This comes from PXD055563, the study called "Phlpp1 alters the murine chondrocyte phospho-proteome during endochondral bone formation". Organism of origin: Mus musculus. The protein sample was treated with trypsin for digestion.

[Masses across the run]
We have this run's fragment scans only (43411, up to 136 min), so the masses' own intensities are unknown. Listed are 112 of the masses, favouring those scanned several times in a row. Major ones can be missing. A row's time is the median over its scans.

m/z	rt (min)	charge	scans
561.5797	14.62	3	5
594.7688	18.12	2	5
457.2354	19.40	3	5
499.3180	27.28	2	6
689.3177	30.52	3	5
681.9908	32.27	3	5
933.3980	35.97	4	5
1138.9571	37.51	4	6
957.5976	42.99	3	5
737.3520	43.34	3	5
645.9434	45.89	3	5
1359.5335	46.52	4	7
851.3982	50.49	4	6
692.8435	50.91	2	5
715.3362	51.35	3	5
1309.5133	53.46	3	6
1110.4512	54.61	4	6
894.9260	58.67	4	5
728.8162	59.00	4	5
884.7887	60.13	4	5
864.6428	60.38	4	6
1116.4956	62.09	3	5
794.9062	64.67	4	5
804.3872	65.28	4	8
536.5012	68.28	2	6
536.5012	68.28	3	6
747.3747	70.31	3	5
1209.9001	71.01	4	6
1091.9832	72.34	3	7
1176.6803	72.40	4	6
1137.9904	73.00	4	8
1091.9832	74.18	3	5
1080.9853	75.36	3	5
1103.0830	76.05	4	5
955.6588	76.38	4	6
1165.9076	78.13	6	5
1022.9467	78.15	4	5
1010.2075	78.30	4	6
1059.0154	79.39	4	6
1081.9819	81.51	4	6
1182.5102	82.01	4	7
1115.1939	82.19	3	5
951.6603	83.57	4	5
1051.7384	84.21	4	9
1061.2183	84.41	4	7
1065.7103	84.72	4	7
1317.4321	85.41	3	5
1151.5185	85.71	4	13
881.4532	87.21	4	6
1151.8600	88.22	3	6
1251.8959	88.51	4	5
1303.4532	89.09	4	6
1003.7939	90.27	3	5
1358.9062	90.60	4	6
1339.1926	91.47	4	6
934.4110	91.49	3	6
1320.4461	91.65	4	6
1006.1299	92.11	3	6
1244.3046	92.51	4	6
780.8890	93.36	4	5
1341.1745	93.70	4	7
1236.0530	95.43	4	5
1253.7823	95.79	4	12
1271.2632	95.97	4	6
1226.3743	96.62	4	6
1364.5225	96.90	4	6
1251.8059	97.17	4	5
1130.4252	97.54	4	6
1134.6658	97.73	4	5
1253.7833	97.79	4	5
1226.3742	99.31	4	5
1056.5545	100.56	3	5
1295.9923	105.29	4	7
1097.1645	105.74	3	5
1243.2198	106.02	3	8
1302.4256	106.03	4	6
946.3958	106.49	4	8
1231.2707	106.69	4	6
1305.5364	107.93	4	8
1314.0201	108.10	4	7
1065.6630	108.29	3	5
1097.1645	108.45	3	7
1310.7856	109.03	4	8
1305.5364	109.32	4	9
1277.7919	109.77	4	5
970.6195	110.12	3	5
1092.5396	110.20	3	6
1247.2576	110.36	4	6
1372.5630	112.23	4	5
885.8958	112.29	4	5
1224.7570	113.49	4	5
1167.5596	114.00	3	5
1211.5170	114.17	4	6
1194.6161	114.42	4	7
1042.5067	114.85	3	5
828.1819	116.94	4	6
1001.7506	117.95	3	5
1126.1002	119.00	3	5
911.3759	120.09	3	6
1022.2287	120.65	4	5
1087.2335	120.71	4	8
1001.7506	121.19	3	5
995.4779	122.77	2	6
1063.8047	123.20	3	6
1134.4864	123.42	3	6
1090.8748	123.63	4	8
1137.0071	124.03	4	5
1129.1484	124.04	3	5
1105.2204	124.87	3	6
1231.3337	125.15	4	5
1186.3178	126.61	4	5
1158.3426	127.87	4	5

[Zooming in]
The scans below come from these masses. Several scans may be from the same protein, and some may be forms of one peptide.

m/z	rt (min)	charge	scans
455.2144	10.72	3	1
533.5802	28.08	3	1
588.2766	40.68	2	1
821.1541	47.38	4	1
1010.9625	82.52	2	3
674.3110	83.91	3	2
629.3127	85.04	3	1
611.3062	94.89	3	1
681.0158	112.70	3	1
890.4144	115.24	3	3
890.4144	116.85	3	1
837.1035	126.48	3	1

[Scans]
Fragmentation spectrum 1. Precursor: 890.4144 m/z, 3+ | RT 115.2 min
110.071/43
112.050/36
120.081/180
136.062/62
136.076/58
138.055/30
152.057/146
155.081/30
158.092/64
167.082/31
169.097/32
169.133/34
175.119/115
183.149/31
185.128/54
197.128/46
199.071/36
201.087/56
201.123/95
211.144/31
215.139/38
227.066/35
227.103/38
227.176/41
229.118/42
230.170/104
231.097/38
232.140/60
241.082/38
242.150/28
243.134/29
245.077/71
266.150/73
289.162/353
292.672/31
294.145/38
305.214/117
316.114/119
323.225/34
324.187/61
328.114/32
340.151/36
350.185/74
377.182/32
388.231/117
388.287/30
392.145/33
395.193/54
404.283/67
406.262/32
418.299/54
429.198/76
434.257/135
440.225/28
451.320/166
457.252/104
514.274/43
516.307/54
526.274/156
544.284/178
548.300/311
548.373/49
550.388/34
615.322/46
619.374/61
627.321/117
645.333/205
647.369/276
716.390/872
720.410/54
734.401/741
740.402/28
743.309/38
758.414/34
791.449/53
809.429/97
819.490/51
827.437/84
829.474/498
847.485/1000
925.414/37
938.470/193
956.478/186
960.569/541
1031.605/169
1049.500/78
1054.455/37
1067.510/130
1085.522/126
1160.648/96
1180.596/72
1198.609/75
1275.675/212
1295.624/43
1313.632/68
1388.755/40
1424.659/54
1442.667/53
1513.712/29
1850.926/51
What it could be:
#1 (+304.21)-ENVSLLAEDLEES(+79.97)LTSS(+79.97)VGGR: fairly confident
#2 (+304.21)-ENVSLLAEDLEES(+79.97)LTS(+79.97)SVGGR: doubtful
Same sequence; the site is what is uncertain.
Peak identities (top candidate):
y1	175.119
y2	232.140
y3	289.162
y4	388.231
y7	743.309
b1	434.257
b2	548.300
b3	647.369
b4	734.401
b5	847.485
b6	960.569
b7	1031.605
b8	1160.648
b9	1275.675
b10	1388.755
y1-NH3	158.092
y5-H3PO4	457.252
y6-H3PO4	544.284
y7-H3PO4	645.333
y8-H3PO4	758.414
y9-H3PO4	925.414
y10-H3PO4	1054.455
b4-H2O	716.390
b5-H2O	829.474
a1	406.262
a3	619.374
a5	819.490
int(LA)	185.128
int(LT-H2O)	197.128
int(AE)	201.087
int(SL)	201.123
int(LT)	215.139
int(ED-H2O)	227.066
int(LL)	227.176
int(DL)	229.118
int(LE)	243.134
int(ED)	245.077
int(AED)	316.114
int(LAED)	429.198
whole tag	305.214

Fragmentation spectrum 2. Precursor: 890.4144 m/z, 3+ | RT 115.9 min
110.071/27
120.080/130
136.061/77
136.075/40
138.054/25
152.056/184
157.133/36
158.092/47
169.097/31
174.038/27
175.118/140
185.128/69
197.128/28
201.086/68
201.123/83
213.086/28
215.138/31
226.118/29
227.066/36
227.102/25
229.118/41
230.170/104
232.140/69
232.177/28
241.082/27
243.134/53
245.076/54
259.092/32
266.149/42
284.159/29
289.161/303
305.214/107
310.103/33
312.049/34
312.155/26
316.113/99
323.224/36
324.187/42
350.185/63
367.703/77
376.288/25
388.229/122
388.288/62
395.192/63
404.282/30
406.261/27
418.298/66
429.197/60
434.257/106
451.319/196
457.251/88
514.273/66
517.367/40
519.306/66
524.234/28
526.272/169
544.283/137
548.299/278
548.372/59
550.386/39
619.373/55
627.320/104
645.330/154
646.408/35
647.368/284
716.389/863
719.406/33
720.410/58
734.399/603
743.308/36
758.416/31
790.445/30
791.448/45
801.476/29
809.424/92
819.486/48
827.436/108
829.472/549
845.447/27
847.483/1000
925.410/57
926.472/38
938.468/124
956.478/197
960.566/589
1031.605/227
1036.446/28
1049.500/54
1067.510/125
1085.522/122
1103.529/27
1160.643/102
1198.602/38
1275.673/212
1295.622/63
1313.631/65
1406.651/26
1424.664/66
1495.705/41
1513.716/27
The same precursor as scan 1. Recurring here: scan 1's b7, b8, b9, y1, y2, y3, y4 and y7.
What it could be:
#1 (+304.21)-ENVSLLAEDLEES(+79.97)LTSS(+79.97)VGGR: fairly confident
Peak identities:
y1	175.118
y2	232.140
y3	289.161
y4	388.229
y7	743.308
b1	434.257
b2	548.299
b3	647.368
b4	734.399
b5	847.483
b6	960.566
b7	1031.605
b8	1160.643
b9	1275.673
y1-NH3	158.092
y5-H3PO4	457.251
y6-H3PO4	544.283
y7-H3PO4	645.330
y8-H3PO4	758.416
y9-H3PO4	925.410
b4-H2O	716.389
b5-H2O	829.472
a1	406.261
a3	619.373
a5	819.486
int(LA-CO)	157.133
int(LA)	185.128
int(LT-H2O)	197.128
int(AE)	201.086
int(SL)	201.123
int(LT)	215.138
int(ED-H2O)	227.066
int(DL)	229.118
int(EE-H2O)	241.082
int(LE)	243.134
int(ED)	245.076
int(EE)	259.092
int(AED)	316.113
int(LAED)	429.197
whole tag	305.214

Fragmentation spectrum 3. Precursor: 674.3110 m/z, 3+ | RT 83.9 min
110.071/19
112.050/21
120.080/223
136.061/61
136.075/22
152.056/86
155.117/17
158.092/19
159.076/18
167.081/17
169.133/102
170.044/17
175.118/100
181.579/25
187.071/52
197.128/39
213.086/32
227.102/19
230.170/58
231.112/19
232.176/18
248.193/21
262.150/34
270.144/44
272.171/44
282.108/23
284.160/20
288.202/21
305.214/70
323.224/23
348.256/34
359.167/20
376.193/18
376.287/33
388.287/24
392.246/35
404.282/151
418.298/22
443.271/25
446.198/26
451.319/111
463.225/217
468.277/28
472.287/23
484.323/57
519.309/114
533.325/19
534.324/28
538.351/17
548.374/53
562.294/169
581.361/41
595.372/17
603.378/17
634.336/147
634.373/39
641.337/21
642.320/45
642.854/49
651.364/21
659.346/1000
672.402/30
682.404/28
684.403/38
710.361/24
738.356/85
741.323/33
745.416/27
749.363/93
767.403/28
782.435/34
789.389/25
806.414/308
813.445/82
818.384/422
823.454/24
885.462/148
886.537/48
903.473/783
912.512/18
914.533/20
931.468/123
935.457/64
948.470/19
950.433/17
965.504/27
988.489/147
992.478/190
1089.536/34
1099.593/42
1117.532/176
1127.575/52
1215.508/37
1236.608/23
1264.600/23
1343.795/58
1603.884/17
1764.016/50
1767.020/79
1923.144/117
What it could be:
#1 (+304.21)-VDDDS(+79.97)LGEFPVSNSR: confident
Peak identities:
y1	175.118
y2	262.150
y3	376.193
y4	463.225
y5	562.294
y6	659.346
y7	806.414
y8	935.457
y9	992.478
b1	404.282
b2	519.309
b3	634.336
b4	749.363
b8	1215.508
y1-NH3	158.092
y3-NH3	359.167
y4-NH3	446.198
y6-H2O	641.337
y6-NH3	642.320
y7-NH3	789.389
b5-H3PO4	818.384
b6-H3PO4	931.468
b7-H3PO4	988.489
b8-H3PO4	1117.532
b9-H3PO4	1264.600
a1	376.287
int(GE-CO)	159.076
int(PV-CO)	169.133
int(GE)	187.071
int(PV)	197.128
int(PVS)	284.160
Imm-F	120.080
whole tag	305.214

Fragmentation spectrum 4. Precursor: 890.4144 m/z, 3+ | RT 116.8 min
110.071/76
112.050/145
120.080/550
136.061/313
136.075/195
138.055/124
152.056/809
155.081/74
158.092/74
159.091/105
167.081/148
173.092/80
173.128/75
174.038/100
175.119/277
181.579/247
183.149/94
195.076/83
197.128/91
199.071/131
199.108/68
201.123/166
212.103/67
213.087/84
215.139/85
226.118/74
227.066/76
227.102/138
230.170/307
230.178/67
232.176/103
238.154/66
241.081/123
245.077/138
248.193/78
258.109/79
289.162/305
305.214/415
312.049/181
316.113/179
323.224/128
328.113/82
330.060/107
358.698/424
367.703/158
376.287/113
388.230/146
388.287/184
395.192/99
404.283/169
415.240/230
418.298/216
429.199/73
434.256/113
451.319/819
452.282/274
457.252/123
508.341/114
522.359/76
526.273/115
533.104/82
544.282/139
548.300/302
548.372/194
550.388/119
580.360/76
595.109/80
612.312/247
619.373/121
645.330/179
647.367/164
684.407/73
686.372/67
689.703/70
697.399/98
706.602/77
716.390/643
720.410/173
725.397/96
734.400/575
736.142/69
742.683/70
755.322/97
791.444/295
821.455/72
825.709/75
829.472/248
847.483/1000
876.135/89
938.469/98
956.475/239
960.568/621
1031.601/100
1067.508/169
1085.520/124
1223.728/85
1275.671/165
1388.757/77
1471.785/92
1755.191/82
Same precursor as scan 1, but 2 min later. Shared peaks include scan 1's b5, b6, b7, b9, b10, y1, y3 and y4.
What it could be:
#1 (+304.21)-ENVSLLAEDLEES(+79.97)LTSS(+79.97)VGGR: fairly confident
#2 (+304.21)-ENVSLLAEDLEES(+79.97)LTS(+79.97)SVGGR: doubtful
Same sequence; the site is what is uncertain.
Peak identities (top candidate):
y1	175.119
y3	289.162
y4	388.230
b1	434.256
b2	548.300
b3	647.367
b4	734.400
b5	847.483
b6	960.568
b7	1031.601
b9	1275.671
b10	1388.757
y1-NH3	158.092
y5-H3PO4	457.252
y6-H3PO4	544.282
y7-H3PO4	645.330
b4-H2O	716.390
b5-H2O	829.472
a3	619.373
int(AED)	316.113
int(LAED)	429.199
whole tag	305.214

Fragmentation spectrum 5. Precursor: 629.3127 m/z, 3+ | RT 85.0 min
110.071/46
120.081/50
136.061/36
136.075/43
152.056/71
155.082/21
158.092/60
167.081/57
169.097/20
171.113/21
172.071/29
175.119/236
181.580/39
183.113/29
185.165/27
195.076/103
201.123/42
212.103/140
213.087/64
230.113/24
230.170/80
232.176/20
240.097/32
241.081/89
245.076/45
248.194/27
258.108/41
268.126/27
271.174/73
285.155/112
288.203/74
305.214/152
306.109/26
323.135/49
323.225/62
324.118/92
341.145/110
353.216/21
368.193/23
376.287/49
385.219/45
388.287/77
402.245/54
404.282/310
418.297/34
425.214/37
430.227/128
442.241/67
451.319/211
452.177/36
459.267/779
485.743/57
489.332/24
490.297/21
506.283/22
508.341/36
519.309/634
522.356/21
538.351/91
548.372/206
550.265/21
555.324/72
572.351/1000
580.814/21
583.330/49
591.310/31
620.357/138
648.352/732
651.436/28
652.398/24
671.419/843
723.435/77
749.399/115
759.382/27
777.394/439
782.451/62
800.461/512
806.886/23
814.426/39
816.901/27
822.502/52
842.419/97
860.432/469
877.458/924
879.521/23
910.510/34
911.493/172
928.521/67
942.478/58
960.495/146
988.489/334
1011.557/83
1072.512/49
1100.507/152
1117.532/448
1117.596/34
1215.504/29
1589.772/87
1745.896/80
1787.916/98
What it could be:
#1 (+304.21)-VDEET(+79.97)QEVLGNLR: confident
Peak identities:
y1	175.119
y2	288.203
y3	402.245
y4	459.267
y5	572.351
y6	671.419
y7	800.461
y8	928.521
b1	404.282
b2	519.309
b3	648.352
b4	777.394
b7	1215.504
y1-NH3	158.092
y2-NH3	271.174
y3-NH3	385.219
y4-NH3	442.241
y5-NH3	555.324
y7-H2O	782.451
y8-H2O	910.510
y8-NH3	911.493
y9-H3PO4	1011.557
y9-H3PO4²⁺	506.283
b4-H2O	759.382
b5-H3PO4	860.432
b6-H3PO4	988.489
b7-H3PO4	1117.532
a1	376.287
a3	620.357
a4	749.399
int(LG)	171.113
int(GN)	172.071
int(QE-CO)	230.113
int(QE-H2O)	240.097
int(DE)	245.076
int(QE)	258.108
int(LGN)	285.155
whole tag	305.214

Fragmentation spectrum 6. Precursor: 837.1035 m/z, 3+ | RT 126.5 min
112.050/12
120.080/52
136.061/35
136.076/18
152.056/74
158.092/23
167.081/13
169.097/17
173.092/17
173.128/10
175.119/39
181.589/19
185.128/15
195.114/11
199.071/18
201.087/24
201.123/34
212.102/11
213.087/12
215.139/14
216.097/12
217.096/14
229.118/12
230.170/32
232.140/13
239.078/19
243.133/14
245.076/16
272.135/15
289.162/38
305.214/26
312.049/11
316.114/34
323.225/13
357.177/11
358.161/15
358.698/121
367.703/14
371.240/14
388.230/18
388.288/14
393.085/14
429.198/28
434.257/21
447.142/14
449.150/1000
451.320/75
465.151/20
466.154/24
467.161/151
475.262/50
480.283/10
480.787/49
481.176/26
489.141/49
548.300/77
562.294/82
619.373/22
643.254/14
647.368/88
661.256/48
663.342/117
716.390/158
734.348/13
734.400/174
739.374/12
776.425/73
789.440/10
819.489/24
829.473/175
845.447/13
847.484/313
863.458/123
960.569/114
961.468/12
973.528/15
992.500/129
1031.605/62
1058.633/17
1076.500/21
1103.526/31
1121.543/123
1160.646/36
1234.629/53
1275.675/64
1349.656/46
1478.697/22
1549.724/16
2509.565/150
Against scan 1, this peptide measures about 159.93 Da lighter. Recurring here: scan 1's b6, b7, b8, b9, y1, y2, y3 and y4.
What it could be:
#1 (+304.21)-ENVSLLAEDLEESLTSSVGGR: confident
Peak identities:
y1	175.119
y2	232.140
y3	289.162
y4	388.230
y5	475.262
y6	562.294
y7	663.342
y8	776.425
y9	863.458
y10	992.500
y11	1121.543
y12	1234.629
y13	1349.656
y14	1478.697
y15	1549.724
b1	434.257
b2	548.300
b3	647.368
b4	734.400
b5	847.484
b6	960.569
b7	1031.605
b8	1160.646
b9	1275.675
y1-NH3	158.092
y3-NH3	272.135
y9-H2O	845.447
y11-H2O	1103.526
b4-H2O	716.390
b5-H2O	829.473
a3	619.373
a5	819.489
int(AE-CO)	173.092
int(SL-CO)	173.128
int(LA)	185.128
int(AE)	201.087
int(SL)	201.123
int(LT)	215.139
int(DL)	229.118
int(LE)	243.133
int(ED)	245.076
int(AED)	316.114
int(EDL)	358.161
int(LAED)	429.198
whole tag	305.214

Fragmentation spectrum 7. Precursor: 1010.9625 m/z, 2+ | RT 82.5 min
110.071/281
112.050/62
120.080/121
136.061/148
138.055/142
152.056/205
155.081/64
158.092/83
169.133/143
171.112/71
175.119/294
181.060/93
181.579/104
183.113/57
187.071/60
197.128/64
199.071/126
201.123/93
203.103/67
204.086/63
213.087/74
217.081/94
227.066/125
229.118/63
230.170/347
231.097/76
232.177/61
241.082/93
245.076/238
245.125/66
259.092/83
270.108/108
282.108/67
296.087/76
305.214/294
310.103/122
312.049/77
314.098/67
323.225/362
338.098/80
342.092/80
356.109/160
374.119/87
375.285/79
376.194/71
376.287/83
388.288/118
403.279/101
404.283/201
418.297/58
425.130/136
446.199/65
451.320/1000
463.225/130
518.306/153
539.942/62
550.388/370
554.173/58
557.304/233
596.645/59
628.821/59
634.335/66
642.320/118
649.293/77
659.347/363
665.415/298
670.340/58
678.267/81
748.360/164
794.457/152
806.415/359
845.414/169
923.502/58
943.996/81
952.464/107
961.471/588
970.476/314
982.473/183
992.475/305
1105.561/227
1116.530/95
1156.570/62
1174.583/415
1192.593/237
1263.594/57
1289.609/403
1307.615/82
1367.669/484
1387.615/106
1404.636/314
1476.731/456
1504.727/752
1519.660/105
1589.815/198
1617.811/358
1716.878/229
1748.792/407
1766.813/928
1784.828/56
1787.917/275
The same neutral mass as scan 3, at another charge. The peaks in common include that scan's b1, b3, y1, y3, y4, y6, y7 and y9.
What it could be:
#1 (+304.21)-VDDDS(+79.97)LGEFPVSNSR: confident
Peak identities:
y1	175.119
y3	376.194
y4	463.225
y6	659.347
y7	806.415
y9	992.475
y10	1105.561
b1	404.283
b3	634.335
y1-NH3	158.092
y2-NH3	245.125
y4-NH3	446.199
y6-NH3	642.320
y11-H3PO4	1174.583
y12-H3PO4	1289.609
y13-H3PO4	1404.636
y14-H3PO4	1519.660
a1	376.287
Imm-F	120.080
whole tag	305.214

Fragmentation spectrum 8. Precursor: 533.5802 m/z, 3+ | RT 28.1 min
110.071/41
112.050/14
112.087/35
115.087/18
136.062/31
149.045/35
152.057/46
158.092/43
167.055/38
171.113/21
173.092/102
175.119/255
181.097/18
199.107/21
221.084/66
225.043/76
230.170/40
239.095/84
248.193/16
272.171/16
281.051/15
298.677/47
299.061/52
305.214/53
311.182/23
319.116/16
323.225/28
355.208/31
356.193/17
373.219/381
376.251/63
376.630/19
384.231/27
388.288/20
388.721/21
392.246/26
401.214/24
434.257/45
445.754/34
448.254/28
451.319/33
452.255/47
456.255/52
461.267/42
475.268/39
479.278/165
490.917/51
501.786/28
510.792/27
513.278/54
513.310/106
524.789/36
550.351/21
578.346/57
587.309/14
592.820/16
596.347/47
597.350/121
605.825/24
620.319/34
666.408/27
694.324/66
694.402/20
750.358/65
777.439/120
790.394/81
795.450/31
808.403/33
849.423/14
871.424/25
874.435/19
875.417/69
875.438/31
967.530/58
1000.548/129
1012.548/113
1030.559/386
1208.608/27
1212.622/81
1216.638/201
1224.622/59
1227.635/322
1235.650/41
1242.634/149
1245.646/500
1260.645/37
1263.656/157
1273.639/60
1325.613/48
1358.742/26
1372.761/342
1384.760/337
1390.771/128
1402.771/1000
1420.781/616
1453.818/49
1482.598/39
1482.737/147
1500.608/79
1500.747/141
What it could be:
#1 (+304.21)-SSVS(+79.97)SRGT(+79.97)PTR: tentative
#2 (+304.21)-SSVSS(+79.97)RGT(+79.97)PTR: tentative
Same sequence; the site is what is uncertain.
Peak identities (top candidate):
y1	175.119
y3	373.219
b1	392.246
b2	479.278
b3	578.346
y1-NH3	158.092
y3-H2O	355.208
y3-NH3	356.193
y4-H3PO4	456.255
y5-H3PO4	513.278
b2-H2O	461.267
b6-H3PO4²⁺	445.754
a3	550.351
Imm-R-NH3	112.087
whole tag	305.214

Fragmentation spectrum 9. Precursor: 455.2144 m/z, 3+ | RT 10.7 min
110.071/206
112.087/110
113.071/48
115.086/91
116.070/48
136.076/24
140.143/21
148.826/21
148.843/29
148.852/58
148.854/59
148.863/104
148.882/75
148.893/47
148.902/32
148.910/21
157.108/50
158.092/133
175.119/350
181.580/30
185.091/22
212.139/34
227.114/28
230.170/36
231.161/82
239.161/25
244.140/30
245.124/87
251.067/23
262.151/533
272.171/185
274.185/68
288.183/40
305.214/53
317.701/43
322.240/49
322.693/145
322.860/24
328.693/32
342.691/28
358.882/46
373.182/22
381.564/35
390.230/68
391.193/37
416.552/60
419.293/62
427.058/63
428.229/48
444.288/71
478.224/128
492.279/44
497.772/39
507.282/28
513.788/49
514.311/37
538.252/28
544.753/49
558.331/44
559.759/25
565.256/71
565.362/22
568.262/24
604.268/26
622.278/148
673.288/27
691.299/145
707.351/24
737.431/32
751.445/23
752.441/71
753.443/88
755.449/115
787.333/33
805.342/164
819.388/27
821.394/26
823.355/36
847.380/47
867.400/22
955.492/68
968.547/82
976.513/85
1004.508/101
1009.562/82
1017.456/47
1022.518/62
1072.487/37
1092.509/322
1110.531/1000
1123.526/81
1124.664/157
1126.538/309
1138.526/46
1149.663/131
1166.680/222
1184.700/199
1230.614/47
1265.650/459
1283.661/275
What it could be:
#1 (+304.21)-RNS(+79.97)GSSESR: confident
Peak identities:
y1	175.119
y2	262.151
y3	391.193
y4	478.224
y5	565.256
y6	622.278
b1²⁺	231.161
b2²⁺	288.183
y1-H2O	157.108
y1-NH3	158.092
y2-H2O	244.140
y2-NH3	245.124
y3-H2O	373.182
y6-H2O	604.268
y7-H3PO4	691.299
y8-H3PO4	805.342
b2-NH3	558.331
b3-H3PO4²⁺	322.693
b7-H3PO4	1004.508
Imm-R-NH3	112.087
whole tag	305.214

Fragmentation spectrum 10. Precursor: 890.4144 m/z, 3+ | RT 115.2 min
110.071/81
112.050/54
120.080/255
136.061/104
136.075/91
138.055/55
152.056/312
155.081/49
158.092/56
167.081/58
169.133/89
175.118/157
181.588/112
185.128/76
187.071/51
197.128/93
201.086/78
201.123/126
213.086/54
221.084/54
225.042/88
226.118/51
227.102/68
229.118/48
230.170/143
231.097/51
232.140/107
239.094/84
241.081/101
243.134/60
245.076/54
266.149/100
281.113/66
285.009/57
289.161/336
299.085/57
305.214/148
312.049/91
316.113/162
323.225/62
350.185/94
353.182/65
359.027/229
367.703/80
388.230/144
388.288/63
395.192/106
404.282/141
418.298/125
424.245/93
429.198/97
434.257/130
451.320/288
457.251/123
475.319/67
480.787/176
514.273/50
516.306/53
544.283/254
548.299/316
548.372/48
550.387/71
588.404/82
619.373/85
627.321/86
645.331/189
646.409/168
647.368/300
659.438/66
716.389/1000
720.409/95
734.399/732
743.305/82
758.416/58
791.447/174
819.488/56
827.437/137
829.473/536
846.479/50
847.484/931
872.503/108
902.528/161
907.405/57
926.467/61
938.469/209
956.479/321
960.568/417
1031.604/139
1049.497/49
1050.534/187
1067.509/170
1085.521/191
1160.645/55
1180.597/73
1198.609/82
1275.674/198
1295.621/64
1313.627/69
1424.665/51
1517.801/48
The same precursor as scan 1 and at about the same time. Shared peaks include scan 1's b7, b8, b9, y1, y2, y3, y4 and y7.
What it could be:
#1 (+304.21)-ENVSLLAEDLEES(+79.97)LTSS(+79.97)VGGR: fairly confident
Peak identities:
y1	175.118
y2	232.140
y3	289.161
y4	388.230
y7	743.305
b1	434.257
b2	548.299
b3	647.368
b4	734.399
b5	847.484
b6	960.568
b7	1031.604
b8	1160.645
b9	1275.674
b11	1517.801
y1-NH3	158.092
y5-H3PO4	457.251
y6-H3PO4	544.283
y7-H3PO4	645.331
y8-H3PO4	758.416
b4-H2O	716.389
b5-H2O	829.473
a3	619.373
a5	819.488
int(LA)	185.128
int(AE)	201.086
int(SL)	201.123
int(DL)	229.118
int(LE)	243.134
int(ED)	245.076
int(AED)	316.113
int(LAED)	429.198
whole tag	305.214

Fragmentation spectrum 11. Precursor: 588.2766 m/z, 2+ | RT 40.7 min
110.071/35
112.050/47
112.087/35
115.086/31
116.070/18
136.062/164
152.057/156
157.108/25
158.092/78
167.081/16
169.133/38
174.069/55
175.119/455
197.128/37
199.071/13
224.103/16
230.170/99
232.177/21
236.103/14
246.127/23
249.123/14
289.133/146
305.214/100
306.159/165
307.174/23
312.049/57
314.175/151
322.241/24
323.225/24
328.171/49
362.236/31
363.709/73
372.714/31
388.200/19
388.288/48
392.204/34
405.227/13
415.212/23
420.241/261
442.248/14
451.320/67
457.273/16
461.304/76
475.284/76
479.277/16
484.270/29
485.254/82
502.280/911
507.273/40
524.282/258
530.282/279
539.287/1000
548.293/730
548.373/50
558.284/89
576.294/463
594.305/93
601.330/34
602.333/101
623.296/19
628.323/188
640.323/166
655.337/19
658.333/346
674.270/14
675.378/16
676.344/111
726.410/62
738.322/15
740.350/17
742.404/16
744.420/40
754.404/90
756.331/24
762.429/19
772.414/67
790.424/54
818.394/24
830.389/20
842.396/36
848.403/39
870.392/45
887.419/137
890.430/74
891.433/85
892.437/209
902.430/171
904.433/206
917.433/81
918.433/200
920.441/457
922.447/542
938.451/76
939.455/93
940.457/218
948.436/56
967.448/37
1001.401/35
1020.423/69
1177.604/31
What it could be:
#1 (+304.21)-DSS(+79.97)PVMR: confident
Peak identities:
y1	175.119
y2	306.159
y3	405.227
y4	502.280
b1	420.241
b2	507.273
b3	674.270
b5	870.392
y1-H2O	157.108
y1-NH3	158.092
y2-NH3	289.133
y3-NH3	388.200
y4-H2O	484.270
y4-NH3	485.254
y6-H3PO4	658.333
b3-H3PO4	576.294
b5-H3PO4	772.414
a2	479.277
a5	842.396
precursor-H3PO4²⁺	539.287
int(PVM)	328.171
Imm-R-NH3	112.087
whole tag	305.214

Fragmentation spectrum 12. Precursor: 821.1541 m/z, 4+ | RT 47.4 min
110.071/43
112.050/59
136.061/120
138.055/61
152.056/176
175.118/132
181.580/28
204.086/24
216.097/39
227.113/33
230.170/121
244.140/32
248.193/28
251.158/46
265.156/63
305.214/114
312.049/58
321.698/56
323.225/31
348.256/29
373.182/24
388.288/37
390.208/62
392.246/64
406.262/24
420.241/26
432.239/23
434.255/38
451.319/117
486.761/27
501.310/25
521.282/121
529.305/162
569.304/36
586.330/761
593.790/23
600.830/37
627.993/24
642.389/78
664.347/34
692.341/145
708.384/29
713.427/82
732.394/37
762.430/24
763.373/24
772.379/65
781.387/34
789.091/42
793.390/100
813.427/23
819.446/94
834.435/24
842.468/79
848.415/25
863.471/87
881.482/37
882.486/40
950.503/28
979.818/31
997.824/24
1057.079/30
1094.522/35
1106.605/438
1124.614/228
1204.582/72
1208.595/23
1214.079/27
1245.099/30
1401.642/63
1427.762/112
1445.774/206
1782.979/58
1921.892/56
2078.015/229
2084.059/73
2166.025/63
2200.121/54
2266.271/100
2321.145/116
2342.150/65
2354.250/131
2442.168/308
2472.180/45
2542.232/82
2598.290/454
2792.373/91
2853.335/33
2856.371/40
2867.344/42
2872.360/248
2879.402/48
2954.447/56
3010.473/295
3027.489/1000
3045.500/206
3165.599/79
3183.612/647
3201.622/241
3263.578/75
What it could be:
#1 (+304.21)-SHLAEEEGEDK(+304.21)EDSRPPT(+79.97)PVSQR: fairly confident
#2 (+304.21)-SHLAEEEGEDK(+304.21)EDS(+79.97)RPPTPVSQR: doubtful
Same sequence; the site is what is uncertain.
Peak identities (top candidate):
y1	175.118
y3	390.208
y5	586.330
y10	1204.582
b1	392.246
b2	529.305
b2²⁺	265.156
b3	642.389
b3²⁺	321.698
b4	713.427
b5	842.468
b10	1401.642
b13	2078.015
b15	2321.145
y5-NH3	569.304
y8-H3PO4	863.471
y8-H3PO4²⁺	432.239
y10-H3PO4	1106.605
y10-H2O²⁺	593.790
y13-H3PO4	1782.979
y16-H3PO4	2084.059
y18-H3PO4	2342.150
y20-H3PO4	2542.232
y22-H3PO4	2792.373
y22-H2O	2872.360
b18-H3PO4	2598.290
a2	501.310
Imm-H	110.071
whole tag	305.214

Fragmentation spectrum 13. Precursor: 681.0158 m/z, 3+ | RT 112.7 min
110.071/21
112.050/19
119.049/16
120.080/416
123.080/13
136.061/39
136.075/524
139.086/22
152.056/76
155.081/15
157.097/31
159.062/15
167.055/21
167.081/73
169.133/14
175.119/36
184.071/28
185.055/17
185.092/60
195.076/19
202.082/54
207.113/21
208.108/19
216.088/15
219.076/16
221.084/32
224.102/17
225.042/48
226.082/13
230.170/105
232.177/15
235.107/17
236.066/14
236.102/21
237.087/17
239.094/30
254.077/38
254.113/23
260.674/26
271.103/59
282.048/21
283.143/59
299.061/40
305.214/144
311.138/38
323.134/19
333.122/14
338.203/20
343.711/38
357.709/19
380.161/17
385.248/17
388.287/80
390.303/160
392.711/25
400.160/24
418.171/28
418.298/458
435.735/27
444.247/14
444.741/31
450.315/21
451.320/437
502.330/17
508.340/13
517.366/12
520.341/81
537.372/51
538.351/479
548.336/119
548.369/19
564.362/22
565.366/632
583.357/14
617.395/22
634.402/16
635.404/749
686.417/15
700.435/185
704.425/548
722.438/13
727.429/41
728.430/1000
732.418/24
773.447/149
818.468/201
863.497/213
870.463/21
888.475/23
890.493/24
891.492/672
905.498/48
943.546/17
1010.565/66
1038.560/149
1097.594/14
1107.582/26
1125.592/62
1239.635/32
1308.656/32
What it could be:
#1 (+304.21)-IFYYFSNS(+79.97)PSK(+304.21): confident
Peak identities:
y1	451.320
y2	538.351
y3	635.404
b1	418.298
b2	565.366
b3	728.430
b4	891.492
b5	1038.560
b6	1125.592
b7	1239.635
y2-H2O	520.341
y2-H2O²⁺	260.674
y3-H2O	617.395
y4-H3PO4	704.425
y5-H3PO4	818.468
y6-H3PO4	905.498
b6-H2O	1107.582
b8-H3PO4	1308.656
a1	390.303
a2	537.372
a3	700.435
a4	863.497
a5	1010.565
a6	1097.594
int(PS-CO)	157.097
int(PS-H2O)	167.081
int(SN-H2O)	184.071
int(PS)	185.092
int(SN)	202.082
int(FS-CO)	207.113
int(FS)	235.107
int(NS(+79.97))	282.048
int(FY-CO)	283.143
int(FY)	311.138
Imm-F	120.080
Imm-Y	136.075
whole tag	305.214

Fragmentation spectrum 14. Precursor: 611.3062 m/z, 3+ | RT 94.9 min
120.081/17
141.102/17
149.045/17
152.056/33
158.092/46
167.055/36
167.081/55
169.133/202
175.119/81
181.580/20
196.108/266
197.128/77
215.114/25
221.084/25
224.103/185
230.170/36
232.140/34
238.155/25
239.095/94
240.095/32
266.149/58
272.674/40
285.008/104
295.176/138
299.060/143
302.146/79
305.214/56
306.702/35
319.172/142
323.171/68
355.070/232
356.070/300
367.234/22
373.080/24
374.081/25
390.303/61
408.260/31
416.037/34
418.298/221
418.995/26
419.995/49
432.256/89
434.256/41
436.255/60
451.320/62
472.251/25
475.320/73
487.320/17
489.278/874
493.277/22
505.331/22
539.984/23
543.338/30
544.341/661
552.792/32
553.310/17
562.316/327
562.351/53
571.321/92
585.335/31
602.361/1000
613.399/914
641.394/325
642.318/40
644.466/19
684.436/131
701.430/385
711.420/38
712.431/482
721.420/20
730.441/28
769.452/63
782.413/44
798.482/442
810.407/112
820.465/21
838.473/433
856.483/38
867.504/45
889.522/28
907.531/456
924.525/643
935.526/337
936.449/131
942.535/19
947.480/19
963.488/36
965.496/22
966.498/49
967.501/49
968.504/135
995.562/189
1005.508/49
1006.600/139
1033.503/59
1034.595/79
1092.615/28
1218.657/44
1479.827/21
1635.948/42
What it could be:
#1 (+304.21)-LGS(+79.97)PAGS(+79.97)PVLGISGR: confident
Peak identities:
y1	175.119
y2	232.140
y3	319.172
y4	432.256
y5	489.278
y6	602.361
y7	701.430
y8	798.482
b1	418.298
b2	475.320
b3	642.318
b5	810.407
y1-NH3	158.092
y2-NH3	215.114
y3-NH3	302.146
y5-NH3	472.251
y6-NH3	585.335
y9-H3PO4	867.504
y9-H3PO4²⁺	434.256
y10-H3PO4	924.525
y11-H3PO4	995.562
y12-H3PO4	1092.615
b3-H3PO4	544.341
b4-H3PO4	641.394
b5-H3PO4	712.431
b6-H3PO4	769.452
b7-H3PO4	936.449
b8-H3PO4	1033.503
a1	390.303
a5	782.413
int(PV-CO)	169.133
int(PV)	197.128
int(PVLG)	367.234
whole tag	305.214

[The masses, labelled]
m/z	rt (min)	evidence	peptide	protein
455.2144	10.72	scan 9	(+304.21)-RNS(+79.97)GSSESR	Rbl2
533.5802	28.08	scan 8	(+304.21)-SSVS(+79.97)SRGT(+79.97)PTR (site uncertain)	Nup133
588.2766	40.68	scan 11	(+304.21)-DSS(+79.97)PVMR	Rbl2
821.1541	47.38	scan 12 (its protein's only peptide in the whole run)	(+304.21)-SHLAEEEGEDK(+304.21)EDSRPPT(+79.97)PVSQR (site uncertain)	Dpf2 (rests on one peptide)
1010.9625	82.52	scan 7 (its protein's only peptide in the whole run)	(+304.21)-VDDDS(+79.97)LGEFPVSNSR	Dpf2 (rests on one peptide)
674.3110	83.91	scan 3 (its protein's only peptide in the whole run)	(+304.21)-VDDDS(+79.97)LGEFPVSNSR	Dpf2 (rests on one peptide)
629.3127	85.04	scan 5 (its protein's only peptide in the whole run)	(+304.21)-VDEET(+79.97)QEVLGNLR	Sdf4 (rests on one peptide)
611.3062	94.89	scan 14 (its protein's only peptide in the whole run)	(+304.21)-LGS(+79.97)PAGS(+79.97)PVLGISGR	Dgkq (rests on one peptide)
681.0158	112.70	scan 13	(+304.21)-IFYYFSNS(+79.97)PSK(+304.21)	Rbl2
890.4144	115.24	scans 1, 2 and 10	(+304.21)-ENVSLLAEDLEES(+79.97)LTSS(+79.97)VGGR	Nup133
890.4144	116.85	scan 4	(+304.21)-ENVSLLAEDLEES(+79.97)LTSS(+79.97)VGGR (site uncertain)	Nup133
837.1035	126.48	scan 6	(+304.21)-ENVSLLAEDLEESLTSSVGGR	Nup133

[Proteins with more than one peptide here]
- Scans 1, 2, 4, 6, 8 and 10: 2 peptides of Nuclear pore complex protein Nup133 (Nup133, Q8R0G9). These scans cover residues 55-65 and 476-496 of its 1155 residues.
- Scans 3, 7 and 12: 2 peptides of Zinc finger protein ubi-d4 (Dpf2, Q61103). These scans cover residues 138-152 and 231-253 of its 391 residues.
- Scans 9, 11 and 13: 3 peptides of Retinoblastoma-like protein 2 (Rbl2, Q64700). These scans cover residues 933-941, 958-964 and 1069-1079 of its 1135 residues.